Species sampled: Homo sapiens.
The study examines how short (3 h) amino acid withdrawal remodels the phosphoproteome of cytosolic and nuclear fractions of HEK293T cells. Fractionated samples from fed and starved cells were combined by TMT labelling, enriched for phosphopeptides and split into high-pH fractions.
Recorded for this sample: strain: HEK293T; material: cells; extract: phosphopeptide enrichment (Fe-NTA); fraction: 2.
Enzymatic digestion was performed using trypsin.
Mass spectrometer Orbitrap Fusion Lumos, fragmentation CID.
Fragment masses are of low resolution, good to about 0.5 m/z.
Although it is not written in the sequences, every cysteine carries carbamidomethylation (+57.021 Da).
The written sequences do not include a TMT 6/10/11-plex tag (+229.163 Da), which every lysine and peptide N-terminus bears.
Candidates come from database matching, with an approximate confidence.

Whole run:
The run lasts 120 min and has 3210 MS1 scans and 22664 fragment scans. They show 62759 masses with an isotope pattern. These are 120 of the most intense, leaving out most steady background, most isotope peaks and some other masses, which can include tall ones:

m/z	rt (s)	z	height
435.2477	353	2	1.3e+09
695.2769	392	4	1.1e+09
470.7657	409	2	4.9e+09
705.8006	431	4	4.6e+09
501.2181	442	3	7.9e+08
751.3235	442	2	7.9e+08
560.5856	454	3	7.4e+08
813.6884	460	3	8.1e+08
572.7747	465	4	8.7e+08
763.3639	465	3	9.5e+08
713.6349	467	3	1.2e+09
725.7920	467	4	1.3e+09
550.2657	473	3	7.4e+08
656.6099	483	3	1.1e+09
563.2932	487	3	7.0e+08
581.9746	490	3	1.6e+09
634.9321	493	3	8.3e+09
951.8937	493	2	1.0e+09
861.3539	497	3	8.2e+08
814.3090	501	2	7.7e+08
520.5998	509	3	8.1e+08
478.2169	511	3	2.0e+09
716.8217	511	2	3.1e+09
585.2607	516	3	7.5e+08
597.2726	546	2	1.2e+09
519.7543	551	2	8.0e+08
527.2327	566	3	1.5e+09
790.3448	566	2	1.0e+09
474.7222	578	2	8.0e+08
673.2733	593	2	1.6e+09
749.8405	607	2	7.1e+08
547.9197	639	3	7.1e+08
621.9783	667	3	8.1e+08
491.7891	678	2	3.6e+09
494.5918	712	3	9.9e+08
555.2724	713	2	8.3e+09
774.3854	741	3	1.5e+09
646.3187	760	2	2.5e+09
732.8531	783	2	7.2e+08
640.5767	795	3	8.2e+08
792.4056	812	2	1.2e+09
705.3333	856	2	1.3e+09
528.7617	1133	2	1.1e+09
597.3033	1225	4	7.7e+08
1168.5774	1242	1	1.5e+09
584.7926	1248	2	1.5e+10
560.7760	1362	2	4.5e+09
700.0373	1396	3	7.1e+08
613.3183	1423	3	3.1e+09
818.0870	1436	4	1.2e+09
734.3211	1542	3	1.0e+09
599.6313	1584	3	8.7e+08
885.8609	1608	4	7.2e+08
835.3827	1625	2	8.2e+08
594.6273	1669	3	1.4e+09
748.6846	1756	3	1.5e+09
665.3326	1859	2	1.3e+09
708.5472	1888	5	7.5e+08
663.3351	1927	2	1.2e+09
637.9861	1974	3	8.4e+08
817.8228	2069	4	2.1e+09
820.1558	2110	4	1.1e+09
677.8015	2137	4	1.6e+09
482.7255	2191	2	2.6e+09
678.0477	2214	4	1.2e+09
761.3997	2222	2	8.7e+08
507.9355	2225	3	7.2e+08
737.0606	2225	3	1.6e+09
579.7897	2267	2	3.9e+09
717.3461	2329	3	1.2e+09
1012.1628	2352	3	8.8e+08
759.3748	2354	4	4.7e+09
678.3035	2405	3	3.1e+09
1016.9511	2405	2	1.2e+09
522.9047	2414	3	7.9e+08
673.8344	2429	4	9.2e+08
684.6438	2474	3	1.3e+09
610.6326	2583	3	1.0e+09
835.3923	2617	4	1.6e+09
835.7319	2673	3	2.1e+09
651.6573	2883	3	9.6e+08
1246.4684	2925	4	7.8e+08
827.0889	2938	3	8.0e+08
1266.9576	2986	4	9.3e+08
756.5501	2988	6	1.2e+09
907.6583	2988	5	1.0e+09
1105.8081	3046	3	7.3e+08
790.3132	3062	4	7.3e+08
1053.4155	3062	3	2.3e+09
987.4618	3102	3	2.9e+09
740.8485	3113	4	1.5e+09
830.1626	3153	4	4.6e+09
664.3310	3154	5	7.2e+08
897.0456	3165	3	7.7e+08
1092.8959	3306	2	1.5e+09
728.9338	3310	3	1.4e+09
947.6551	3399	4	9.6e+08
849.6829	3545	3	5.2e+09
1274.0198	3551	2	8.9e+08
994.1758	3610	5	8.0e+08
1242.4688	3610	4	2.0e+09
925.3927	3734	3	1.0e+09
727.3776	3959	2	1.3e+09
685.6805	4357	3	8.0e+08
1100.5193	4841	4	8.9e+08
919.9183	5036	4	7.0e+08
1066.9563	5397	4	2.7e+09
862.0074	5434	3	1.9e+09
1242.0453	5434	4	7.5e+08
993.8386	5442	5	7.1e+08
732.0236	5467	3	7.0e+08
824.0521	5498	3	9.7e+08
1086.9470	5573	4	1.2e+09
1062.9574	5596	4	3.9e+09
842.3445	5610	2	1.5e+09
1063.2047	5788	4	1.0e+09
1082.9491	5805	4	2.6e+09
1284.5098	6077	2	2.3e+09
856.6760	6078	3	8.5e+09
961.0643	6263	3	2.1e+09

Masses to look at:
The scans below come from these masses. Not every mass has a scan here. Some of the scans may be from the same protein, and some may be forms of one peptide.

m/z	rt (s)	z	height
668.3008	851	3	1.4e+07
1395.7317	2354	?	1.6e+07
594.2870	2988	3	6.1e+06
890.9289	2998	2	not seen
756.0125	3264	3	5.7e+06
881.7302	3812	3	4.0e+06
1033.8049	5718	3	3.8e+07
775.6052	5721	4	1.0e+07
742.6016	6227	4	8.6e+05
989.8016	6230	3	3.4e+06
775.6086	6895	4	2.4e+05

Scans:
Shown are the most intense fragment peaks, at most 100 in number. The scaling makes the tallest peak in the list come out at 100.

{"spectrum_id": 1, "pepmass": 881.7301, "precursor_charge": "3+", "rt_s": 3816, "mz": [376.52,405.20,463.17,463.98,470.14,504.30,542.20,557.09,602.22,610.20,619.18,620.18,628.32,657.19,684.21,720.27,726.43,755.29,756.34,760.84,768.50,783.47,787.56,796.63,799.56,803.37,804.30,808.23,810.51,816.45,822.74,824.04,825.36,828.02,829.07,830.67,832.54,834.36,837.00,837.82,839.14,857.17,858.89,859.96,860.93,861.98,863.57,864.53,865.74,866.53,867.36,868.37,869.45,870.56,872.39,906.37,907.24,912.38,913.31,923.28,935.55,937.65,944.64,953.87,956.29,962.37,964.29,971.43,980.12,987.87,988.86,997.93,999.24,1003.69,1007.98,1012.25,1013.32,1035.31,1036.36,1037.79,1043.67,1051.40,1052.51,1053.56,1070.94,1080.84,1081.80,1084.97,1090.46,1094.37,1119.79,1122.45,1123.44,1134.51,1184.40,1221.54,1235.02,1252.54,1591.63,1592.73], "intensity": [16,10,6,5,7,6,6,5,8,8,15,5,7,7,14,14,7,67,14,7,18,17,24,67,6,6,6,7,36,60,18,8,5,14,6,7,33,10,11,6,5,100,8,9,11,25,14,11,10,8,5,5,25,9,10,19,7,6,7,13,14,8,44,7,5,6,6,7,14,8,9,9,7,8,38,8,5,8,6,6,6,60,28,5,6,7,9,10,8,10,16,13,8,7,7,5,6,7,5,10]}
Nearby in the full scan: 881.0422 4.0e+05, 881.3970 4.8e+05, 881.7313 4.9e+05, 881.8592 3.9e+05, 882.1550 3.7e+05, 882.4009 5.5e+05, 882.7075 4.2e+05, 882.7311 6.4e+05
First choice: SS(+79.97)TVAPAQPDGAESEWTDVETR as its M+1 isotope 75%; S(+79.97)STVAPAQPDGAESEWTDVETR as its M+1 isotope 10%; SST(+79.97)VAPAQPDGAESEWTDVETR as its M+1 isotope 10%
Source protein: Kinesin-like protein KIF23 (KIF23, Q02241)
Labelled peaks, taking the likeliest candidate: [(405.20, "y3"), (504.30, "y4"), (557.09, "a3"), (602.22, "y5-NH3"), (619.18, "y5"), (620.18, "y5 iso1"), (684.21, "b4"), (720.27, "y6"), (755.29, "b5"), (756.34, "b5 iso1"), (760.84, "b13^2"), (796.63, "y14^2"), (825.36, "b7-H3PO4"), (834.36, "b6-H2O"), (859.96, "b15-H2O^2"), (906.37, "y7"), (907.24, "y7 iso1"), (923.28, "b7"), (935.55, "y17-H2O^2"), (944.64, "y17^2"), (980.12, "y18^2"), (1035.31, "y8"), (1036.36, "y8 iso1"), (1051.40, "b8"), (1052.51, "b8 iso1"), (1119.79, "b19^2"), (1122.45, "y9"), (1123.44, "y9 iso1"), (1591.63, "y14")]

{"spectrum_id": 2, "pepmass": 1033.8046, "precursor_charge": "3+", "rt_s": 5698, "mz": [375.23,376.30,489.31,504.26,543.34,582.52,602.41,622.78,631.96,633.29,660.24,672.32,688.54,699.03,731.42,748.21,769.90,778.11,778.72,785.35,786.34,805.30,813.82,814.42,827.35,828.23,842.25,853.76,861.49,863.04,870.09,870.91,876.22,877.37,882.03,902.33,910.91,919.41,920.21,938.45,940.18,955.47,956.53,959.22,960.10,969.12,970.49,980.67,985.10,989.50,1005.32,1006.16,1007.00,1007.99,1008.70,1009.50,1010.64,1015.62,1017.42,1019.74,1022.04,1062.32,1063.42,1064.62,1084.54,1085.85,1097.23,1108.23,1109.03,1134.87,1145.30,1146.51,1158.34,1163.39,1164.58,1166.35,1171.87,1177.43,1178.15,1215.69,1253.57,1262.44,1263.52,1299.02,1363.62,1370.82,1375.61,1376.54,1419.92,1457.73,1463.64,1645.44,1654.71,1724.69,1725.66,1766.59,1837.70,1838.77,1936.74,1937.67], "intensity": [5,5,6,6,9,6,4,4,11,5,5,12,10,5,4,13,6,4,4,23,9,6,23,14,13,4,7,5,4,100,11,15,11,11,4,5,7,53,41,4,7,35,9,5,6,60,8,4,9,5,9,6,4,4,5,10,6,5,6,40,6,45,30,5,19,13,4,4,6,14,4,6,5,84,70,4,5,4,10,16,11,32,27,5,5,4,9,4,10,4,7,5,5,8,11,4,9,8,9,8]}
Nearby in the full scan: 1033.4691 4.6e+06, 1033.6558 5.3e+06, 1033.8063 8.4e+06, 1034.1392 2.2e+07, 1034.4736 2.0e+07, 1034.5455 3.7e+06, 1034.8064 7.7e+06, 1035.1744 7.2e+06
First choice: IAEEIGIEGS(+79.97)DDDALVTGEQDEELSR 99%
Source protein: PAX3- and PAX7-binding protein 1 (PAXBP1, Q9Y5B6)
Labelled peaks: [(375.23, "y3"), (504.26, "y4"), (543.34, "b3"), (631.96, "y11^2"), (633.29, "y5"), (672.32, "b4"), (688.54, "y12^2"), (748.21, "y6"), (785.35, "b5"), (786.34, "b5 iso1"), (813.82, "b14-H3PO4^2"), (827.35, "b13^2"), (842.25, "b6"), (853.76, "b14-H2O^2"), (863.04, "b14^2"), (870.91, "b15-H3PO4^2"), (876.22, "y7"), (919.41, "b15^2"), (955.47, "b7"), (956.53, "b7 iso1"), (959.22, "y18-H3PO4^2"), (969.12, "b16^2"), (970.49, "b17-H3PO4^2"), (1005.32, "y8"), (1006.16, "y8 iso1"), (1019.74, "b17^2"), (1062.32, "y9"), (1063.42, "y9 iso1"), (1084.54, "b8"), (1109.03, "y21-H3PO4^2"), (1145.30, "y10-H2O"), (1163.39, "y10"), (1164.58, "y10 iso1"), (1262.44, "y11"), (1263.52, "y11 iso1"), (1375.61, "y12"), (1376.54, "y12 iso1"), (1419.92, "b24^2"), (1724.69, "b14"), (1837.70, "b15"), (1936.74, "b16"), (1937.67, "b16 iso1")]

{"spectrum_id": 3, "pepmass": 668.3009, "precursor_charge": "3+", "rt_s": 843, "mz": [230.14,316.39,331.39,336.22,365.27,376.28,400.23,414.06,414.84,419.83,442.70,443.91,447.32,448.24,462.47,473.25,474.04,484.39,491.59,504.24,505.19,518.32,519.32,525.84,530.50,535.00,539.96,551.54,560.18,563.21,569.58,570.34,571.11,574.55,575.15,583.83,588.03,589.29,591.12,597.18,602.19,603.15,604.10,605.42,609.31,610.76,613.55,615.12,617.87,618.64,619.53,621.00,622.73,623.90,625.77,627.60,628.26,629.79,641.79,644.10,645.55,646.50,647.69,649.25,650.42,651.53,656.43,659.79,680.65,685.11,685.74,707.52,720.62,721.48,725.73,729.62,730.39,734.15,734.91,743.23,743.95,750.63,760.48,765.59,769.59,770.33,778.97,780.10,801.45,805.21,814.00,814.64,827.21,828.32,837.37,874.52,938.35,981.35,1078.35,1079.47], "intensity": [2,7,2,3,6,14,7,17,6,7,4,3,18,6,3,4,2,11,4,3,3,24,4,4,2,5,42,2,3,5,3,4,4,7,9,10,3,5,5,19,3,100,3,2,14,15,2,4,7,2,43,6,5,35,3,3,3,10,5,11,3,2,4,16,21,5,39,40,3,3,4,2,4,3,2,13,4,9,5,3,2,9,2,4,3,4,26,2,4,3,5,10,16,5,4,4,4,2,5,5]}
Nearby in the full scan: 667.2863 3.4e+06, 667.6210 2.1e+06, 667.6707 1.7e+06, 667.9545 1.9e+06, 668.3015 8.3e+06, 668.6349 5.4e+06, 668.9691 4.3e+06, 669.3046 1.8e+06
First choice: SRS(+79.97)ES(+79.97)ETSTMAAK 55%; S(+79.97)RSES(+79.97)ETSTMAAK 35%
Source protein: Protein ARK2N (ARK2N, Q96B23)
Labelled peaks, taking the likeliest candidate: [(376.28, "y1"), (447.32, "y2"), (448.24, "y2 iso1"), (473.25, "b2"), (484.39, "b6-H3PO4^2"), (518.32, "y3"), (519.32, "y3 iso1"), (575.15, "b7-NH3^2 or b7-H2O^2"), (583.83, "b7^2"), (649.25, "y4"), (729.62, "b11-H3PO4^2"), (750.63, "y5"), (778.97, "b11^2"), (814.64, "b12^2"), (837.37, "y6")]

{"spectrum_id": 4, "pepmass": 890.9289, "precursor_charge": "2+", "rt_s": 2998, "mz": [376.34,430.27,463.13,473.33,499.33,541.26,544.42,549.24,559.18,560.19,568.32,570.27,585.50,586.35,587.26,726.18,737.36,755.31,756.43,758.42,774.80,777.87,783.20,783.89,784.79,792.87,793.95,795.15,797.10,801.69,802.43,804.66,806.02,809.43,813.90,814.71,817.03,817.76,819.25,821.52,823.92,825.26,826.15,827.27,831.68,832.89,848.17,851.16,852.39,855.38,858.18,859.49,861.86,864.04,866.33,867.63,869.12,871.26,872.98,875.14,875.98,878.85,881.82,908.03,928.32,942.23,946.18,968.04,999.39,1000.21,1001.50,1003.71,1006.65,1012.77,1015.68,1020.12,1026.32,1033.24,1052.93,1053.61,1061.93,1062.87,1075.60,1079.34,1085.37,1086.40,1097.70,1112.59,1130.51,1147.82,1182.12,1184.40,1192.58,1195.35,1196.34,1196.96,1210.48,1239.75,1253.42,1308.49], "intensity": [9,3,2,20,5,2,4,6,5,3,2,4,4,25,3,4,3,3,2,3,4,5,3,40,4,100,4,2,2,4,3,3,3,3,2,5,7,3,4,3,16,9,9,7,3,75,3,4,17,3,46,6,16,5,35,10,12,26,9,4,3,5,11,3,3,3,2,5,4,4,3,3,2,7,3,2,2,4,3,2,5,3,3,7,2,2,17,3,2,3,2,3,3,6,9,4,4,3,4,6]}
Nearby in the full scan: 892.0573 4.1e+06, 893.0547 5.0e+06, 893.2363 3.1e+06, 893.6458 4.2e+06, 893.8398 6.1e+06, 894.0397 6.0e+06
First choice: TVS(+79.97)ASS(+79.97)TGDLPK 80%; TVS(+79.97)AS(+79.97)STGDLPK 10%; T(+79.97)VSASS(+79.97)TGDLPK 5%
Source protein: SRSF protein kinase 2 (SRPK2, P78362)
Labelled peaks, taking the likeliest candidate: [(376.34, "y1"), (473.33, "y2"), (499.33, "b3-H3PO4"), (570.27, "b4-H3PO4"), (586.35, "y3"), (587.26, "y3 iso1"), (737.36, "b5-H2O"), (755.31, "b5"), (758.42, "y5"), (859.49, "y6"), (881.82, "precursor-H2O^2"), (1015.68, "y8-H3PO4"), (1195.35, "b9"), (1210.48, "b10-H3PO4"), (1308.49, "b10")]

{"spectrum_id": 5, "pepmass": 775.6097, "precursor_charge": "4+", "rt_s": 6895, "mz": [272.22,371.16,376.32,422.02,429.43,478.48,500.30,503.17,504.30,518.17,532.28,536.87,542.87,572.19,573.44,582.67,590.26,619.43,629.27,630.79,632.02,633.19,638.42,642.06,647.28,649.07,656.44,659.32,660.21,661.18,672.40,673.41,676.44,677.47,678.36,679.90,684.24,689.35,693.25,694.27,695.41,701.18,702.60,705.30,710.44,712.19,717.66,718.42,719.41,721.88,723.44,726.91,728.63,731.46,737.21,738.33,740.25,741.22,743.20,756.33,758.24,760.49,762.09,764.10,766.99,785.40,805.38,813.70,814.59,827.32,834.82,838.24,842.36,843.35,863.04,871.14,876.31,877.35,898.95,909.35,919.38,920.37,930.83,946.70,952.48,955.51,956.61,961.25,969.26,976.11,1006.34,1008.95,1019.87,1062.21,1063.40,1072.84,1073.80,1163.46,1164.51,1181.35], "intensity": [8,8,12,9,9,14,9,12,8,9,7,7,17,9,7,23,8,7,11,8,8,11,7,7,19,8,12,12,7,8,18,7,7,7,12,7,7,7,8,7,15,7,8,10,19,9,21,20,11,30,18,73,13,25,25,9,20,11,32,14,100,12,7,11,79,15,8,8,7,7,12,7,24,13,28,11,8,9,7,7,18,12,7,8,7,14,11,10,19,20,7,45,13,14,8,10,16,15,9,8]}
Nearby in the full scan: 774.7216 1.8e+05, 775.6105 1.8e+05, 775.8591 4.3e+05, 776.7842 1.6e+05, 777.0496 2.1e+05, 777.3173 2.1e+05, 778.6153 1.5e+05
Same neutral mass as scan 2, at another charge, but 20 min later. Recurring here: scan 2's b6, b7, b13^2, b14^2, b15^2, y5, y7 and y10.
First choice: IAEEIGIEGS(+79.97)DDDALVTGEQDEELSR 90%
Source protein: PAX3- and PAX7-binding protein 1 (PAXBP1, Q9Y5B6)
Labelled peaks: [(633.19, "y5"), (672.40, "b4"), (673.41, "b4 iso1"), (785.40, "b5"), (827.32, "b13^2"), (842.36, "b6"), (843.35, "b6 iso1"), (863.04, "b14^2"), (876.31, "y7"), (919.38, "b15^2"), (930.83, "y17-H3PO4^2"), (955.51, "b7"), (956.61, "b7 iso1"), (1072.84, "y19^2"), (1163.46, "y10"), (1164.51, "y10 iso1")]

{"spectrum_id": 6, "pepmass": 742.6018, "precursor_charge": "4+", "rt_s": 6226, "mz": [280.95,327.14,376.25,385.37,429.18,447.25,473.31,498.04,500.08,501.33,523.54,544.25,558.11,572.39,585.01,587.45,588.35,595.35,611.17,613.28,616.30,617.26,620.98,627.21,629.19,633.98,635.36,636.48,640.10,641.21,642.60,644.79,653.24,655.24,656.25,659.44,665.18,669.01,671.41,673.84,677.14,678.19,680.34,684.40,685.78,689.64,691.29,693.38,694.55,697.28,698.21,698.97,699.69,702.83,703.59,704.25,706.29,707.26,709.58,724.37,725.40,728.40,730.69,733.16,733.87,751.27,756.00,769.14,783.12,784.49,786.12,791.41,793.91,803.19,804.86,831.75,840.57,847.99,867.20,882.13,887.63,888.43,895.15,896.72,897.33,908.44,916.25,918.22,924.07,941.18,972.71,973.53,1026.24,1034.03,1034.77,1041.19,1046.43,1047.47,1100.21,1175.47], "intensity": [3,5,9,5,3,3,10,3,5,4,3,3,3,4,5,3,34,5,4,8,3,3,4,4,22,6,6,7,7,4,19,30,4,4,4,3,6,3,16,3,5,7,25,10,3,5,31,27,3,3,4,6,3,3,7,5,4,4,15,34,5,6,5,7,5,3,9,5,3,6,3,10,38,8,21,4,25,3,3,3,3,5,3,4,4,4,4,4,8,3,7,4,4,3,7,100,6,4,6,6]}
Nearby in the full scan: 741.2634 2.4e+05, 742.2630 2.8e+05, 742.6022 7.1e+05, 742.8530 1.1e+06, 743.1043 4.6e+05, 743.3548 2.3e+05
First choice: DEDDVDQELANIDPTWIES(+79.97)PK 99%
Source protein: SRSF protein kinase 2 (SRPK2, P78362)
Labelled peaks: [(376.25, "y1"), (473.31, "y2"), (588.35, "b8^2"), (642.60, "y9-H3PO4^2"), (644.79, "b9^2"), (671.41, "y4-H3PO4 or b10-H2O^2"), (680.34, "b10^2"), (691.29, "y9^2"), (704.25, "b4"), (756.00, "y11-H3PO4^2"), (784.49, "y5-H3PO4"), (791.41, "y12-H3PO4^2"), (793.91, "b12^2"), (803.19, "b5"), (804.86, "y11^2"), (840.57, "y12^2"), (1046.43, "b7"), (1047.47, "b7 iso1"), (1175.47, "b8")]

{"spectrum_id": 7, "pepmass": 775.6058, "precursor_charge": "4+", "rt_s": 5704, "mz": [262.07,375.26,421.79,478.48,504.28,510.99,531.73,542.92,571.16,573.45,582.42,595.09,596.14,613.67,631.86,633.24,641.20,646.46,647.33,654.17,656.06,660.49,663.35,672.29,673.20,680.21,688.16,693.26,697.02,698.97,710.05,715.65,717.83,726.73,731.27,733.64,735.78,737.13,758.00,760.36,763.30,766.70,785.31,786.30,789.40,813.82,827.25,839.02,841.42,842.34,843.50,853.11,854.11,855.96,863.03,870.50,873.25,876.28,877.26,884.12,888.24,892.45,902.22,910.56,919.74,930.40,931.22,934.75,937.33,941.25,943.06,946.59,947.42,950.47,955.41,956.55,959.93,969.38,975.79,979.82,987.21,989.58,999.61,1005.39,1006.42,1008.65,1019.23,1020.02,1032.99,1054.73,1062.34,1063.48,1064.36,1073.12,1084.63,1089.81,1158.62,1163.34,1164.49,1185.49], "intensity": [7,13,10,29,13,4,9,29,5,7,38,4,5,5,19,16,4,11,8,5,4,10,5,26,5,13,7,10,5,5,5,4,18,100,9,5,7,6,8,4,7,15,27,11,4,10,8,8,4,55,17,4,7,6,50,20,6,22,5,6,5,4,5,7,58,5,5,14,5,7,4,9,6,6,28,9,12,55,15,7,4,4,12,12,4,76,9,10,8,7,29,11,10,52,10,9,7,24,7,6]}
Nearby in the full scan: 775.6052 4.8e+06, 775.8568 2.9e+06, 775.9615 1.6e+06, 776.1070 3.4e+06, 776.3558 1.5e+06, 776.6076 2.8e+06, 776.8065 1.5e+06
The same neutral mass as scan 2, in a different charge state and at about the same time. Recurring here: that scan's b16^2, y4, y5, y7, y8, y9, y10 and y11^2.
First choice: IAEEIGIEGS(+79.97)DDDALVTGEQDEELSR 99%
Source protein: PAX3- and PAX7-binding protein 1 (PAXBP1, Q9Y5B6)
Labelled peaks: [(262.07, "y2"), (504.28, "y4"), (531.73, "y9^2"), (582.42, "y10^2"), (631.86, "y11^2"), (633.24, "y5"), (672.29, "b4"), (673.20, "b4 iso1"), (785.31, "b5"), (786.30, "b5 iso1"), (813.82, "b14-H3PO4^2"), (827.25, "b13^2"), (839.02, "y15^2"), (842.34, "b6"), (843.50, "b6 iso1"), (863.03, "b14^2"), (870.50, "b15-H3PO4^2"), (876.28, "y7"), (877.26, "y7 iso1"), (919.74, "b15^2 or b16-H3PO4^2"), (955.41, "b7"), (956.55, "b7 iso1"), (969.38, "b16^2"), (979.82, "y17^2"), (1005.39, "y8"), (1006.42, "y8 iso1"), (1008.65, "y18^2"), (1019.23, "b17^2"), (1062.34, "y9"), (1073.12, "y19^2"), (1084.63, "b8"), (1163.34, "y10"), (1164.49, "y10 iso1")]

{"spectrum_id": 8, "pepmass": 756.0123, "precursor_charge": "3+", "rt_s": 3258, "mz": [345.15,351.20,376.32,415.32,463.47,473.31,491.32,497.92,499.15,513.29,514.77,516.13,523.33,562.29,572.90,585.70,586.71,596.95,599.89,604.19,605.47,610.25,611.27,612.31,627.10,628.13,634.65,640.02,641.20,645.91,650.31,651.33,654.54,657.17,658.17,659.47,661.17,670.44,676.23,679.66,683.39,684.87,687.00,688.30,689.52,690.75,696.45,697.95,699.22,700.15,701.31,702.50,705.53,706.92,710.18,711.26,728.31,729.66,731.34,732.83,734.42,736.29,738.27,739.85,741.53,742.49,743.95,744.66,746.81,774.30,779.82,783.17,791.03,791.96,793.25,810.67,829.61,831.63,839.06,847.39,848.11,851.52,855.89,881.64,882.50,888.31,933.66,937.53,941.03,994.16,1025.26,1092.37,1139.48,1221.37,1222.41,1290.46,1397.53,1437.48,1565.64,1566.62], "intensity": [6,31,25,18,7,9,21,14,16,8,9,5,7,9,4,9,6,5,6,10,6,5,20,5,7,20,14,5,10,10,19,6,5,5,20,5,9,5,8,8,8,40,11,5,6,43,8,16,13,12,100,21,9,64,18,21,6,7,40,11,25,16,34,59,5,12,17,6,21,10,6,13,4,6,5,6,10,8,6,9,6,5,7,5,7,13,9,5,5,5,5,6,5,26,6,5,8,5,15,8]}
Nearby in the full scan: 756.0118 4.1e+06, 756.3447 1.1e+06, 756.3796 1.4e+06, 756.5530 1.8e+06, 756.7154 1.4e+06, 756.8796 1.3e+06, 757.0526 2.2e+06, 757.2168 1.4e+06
First choice: TELNS(+79.97)S(+79.97)AESEQPLDK 95%
Source protein: PAX3- and PAX7-binding protein 1 (PAXBP1, Q9Y5B6)
Labelled peaks: [(351.20, "y4^2"), (376.32, "y1"), (415.32, "y5^2"), (473.31, "y2-H2O"), (491.32, "y2"), (497.92, "b7-H3PO4^2"), (523.33, "y7^2"), (562.29, "b8-H3PO4^2"), (604.19, "y3"), (611.27, "b8^2"), (645.91, "b9-H2O^2"), (683.39, "y4-H2O"), (697.95, "y10-H2O^2"), (701.31, "y4"), (702.50, "y4 iso1"), (706.92, "y10^2"), (734.42, "b11-H3PO4^2"), (741.53, "y11-H3PO4^2"), (774.30, "b11-H2O^2"), (783.17, "b11^2 or b12-H3PO4^2"), (829.61, "y5"), (847.39, "y12^2"), (888.31, "b13^2"), (1092.37, "b7"), (1221.37, "b8"), (1222.41, "b8 iso1"), (1290.46, "b9-H2O"), (1437.48, "b10"), (1565.64, "b11"), (1566.62, "b11 iso1")]

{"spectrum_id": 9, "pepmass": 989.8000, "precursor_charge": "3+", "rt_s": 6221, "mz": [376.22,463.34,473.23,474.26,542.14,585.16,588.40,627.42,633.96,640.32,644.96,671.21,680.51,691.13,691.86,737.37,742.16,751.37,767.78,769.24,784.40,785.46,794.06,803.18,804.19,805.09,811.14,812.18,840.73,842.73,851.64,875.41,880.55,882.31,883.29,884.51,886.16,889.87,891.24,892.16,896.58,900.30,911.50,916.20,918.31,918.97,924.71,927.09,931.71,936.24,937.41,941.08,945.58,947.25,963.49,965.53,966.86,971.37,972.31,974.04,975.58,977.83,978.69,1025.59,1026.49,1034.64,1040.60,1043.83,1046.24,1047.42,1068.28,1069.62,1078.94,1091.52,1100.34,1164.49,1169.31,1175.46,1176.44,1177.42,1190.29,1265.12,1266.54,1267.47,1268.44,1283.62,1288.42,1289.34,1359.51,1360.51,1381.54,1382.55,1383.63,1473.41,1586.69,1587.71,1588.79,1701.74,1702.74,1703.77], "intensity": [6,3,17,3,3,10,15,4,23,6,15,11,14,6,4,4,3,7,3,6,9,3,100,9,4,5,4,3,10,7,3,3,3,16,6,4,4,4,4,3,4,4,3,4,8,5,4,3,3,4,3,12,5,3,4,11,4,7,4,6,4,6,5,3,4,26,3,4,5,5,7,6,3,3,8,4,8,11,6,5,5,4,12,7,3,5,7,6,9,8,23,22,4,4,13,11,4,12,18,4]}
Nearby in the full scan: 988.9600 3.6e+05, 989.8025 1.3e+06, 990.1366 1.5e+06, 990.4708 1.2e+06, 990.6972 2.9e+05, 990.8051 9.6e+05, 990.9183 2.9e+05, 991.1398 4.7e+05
Same neutral mass as scan 6, at another charge and at about the same time. The peaks in common include scan 6's b8, b8^2, b9^2, b10^2, b12^2, y1, y2 and y12^2.
First choice: DEDDVDQELANIDPTWIES(+79.97)PK 99%
Source protein: SRSF protein kinase 2 (SRPK2, P78362)
Labelled peaks: [(376.22, "y1"), (473.23, "y2"), (585.16, "y7^2"), (588.40, "b8^2"), (633.96, "y8^2"), (640.32, "y3"), (644.96, "b9^2"), (671.21, "b10-H2O^2 or y4-H3PO4"), (680.51, "b10^2"), (737.37, "b11^2"), (751.37, "y4-H2O"), (769.24, "y4"), (784.40, "y5-H3PO4"), (785.46, "y5-H3PO4 iso1"), (794.06, "b12^2"), (803.18, "b5"), (804.19, "b5 iso1"), (840.73, "y12^2"), (882.31, "y5"), (883.29, "y5 iso1"), (918.31, "b6"), (1025.59, "y15^2"), (1100.34, "b17^2"), (1164.49, "b18^2"), (1175.46, "b8"), (1176.44, "b8 iso1"), (1266.54, "y8"), (1267.47, "y8 iso1"), (1283.62, "y9-H3PO4"), (1288.42, "b9"), (1289.34, "b9 iso1"), (1359.51, "b10"), (1360.51, "b10 iso1"), (1381.54, "y9"), (1382.55, "y9 iso1"), (1586.69, "b12"), (1587.71, "b12 iso1"), (1701.74, "b13")]

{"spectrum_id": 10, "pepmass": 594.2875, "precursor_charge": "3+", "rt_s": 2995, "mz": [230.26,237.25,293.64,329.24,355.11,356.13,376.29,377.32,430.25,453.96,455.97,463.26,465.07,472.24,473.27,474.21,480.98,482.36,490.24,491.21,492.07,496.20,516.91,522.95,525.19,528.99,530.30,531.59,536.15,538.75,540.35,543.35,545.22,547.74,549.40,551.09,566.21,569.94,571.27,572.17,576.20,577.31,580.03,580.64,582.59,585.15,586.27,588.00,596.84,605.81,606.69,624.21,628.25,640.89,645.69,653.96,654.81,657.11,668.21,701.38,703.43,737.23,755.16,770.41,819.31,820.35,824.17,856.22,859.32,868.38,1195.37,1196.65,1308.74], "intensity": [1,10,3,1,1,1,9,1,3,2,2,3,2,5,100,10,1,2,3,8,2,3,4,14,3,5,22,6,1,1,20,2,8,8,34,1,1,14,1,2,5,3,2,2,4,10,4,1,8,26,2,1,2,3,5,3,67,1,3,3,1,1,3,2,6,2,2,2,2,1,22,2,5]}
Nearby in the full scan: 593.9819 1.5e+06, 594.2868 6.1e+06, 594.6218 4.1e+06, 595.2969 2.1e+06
First choice: TVS(+79.97)ASS(+79.97)TGDLPK 40%; TVSAS(+79.97)S(+79.97)TGDLPK 30%; T(+79.97)VSASS(+79.97)TGDLPK 20%
Source protein: SRSF protein kinase 2 (SRPK2, P78362)
Labelled peaks, taking the likeliest candidate: [(237.25, "y2^2"), (293.64, "y3^2"), (376.29, "y1"), (377.32, "y1 iso1"), (463.26, "b7-H3PO4^2"), (473.27, "y2"), (474.21, "y2 iso1"), (549.40, "b9-H3PO4^2"), (605.81, "b10-H3PO4^2"), (645.69, "b10-H2O^2"), (654.81, "b10^2"), (668.21, "b4"), (701.38, "y4"), (755.16, "b5"), (1195.37, "b9")]

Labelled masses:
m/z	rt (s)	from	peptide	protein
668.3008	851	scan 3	SRS(+79.97)ES(+79.97)ETSTMAAK (site uncertain)	ARK2N
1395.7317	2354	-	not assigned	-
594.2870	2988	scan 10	TVS(+79.97)ASS(+79.97)TGDLPK (site uncertain)	SRPK2
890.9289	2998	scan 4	TVS(+79.97)ASS(+79.97)TGDLPK (site uncertain)	SRPK2
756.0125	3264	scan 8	TELNS(+79.97)S(+79.97)AESEQPLDK	PAXBP1
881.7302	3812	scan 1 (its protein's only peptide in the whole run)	SS(+79.97)TVAPAQPDGAESEWTDVETR as its M+1 isotope (site uncertain)	KIF23 (rests on one peptide)
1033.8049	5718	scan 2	IAEEIGIEGS(+79.97)DDDALVTGEQDEELSR	PAXBP1
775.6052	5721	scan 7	IAEEIGIEGS(+79.97)DDDALVTGEQDEELSR	PAXBP1
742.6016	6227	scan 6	DEDDVDQELANIDPTWIES(+79.97)PK	SRPK2
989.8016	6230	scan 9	DEDDVDQELANIDPTWIES(+79.97)PK	SRPK2
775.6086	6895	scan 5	IAEEIGIEGS(+79.97)DDDALVTGEQDEELSR	PAXBP1

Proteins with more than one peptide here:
- Scans 2, 5, 7 and 8: 2 peptides of PAX3- and PAX7-binding protein 1 (PAXBP1, Q9Y5B6). These scans cover residues 150-164 and 286-311 of its 917 residues.
- Scans 4, 6, 9 and 10: 2 peptides of SRSF protein kinase 2 (SRPK2, P78362). These scans cover residues 362-382 and 492-503 of its 688 residues.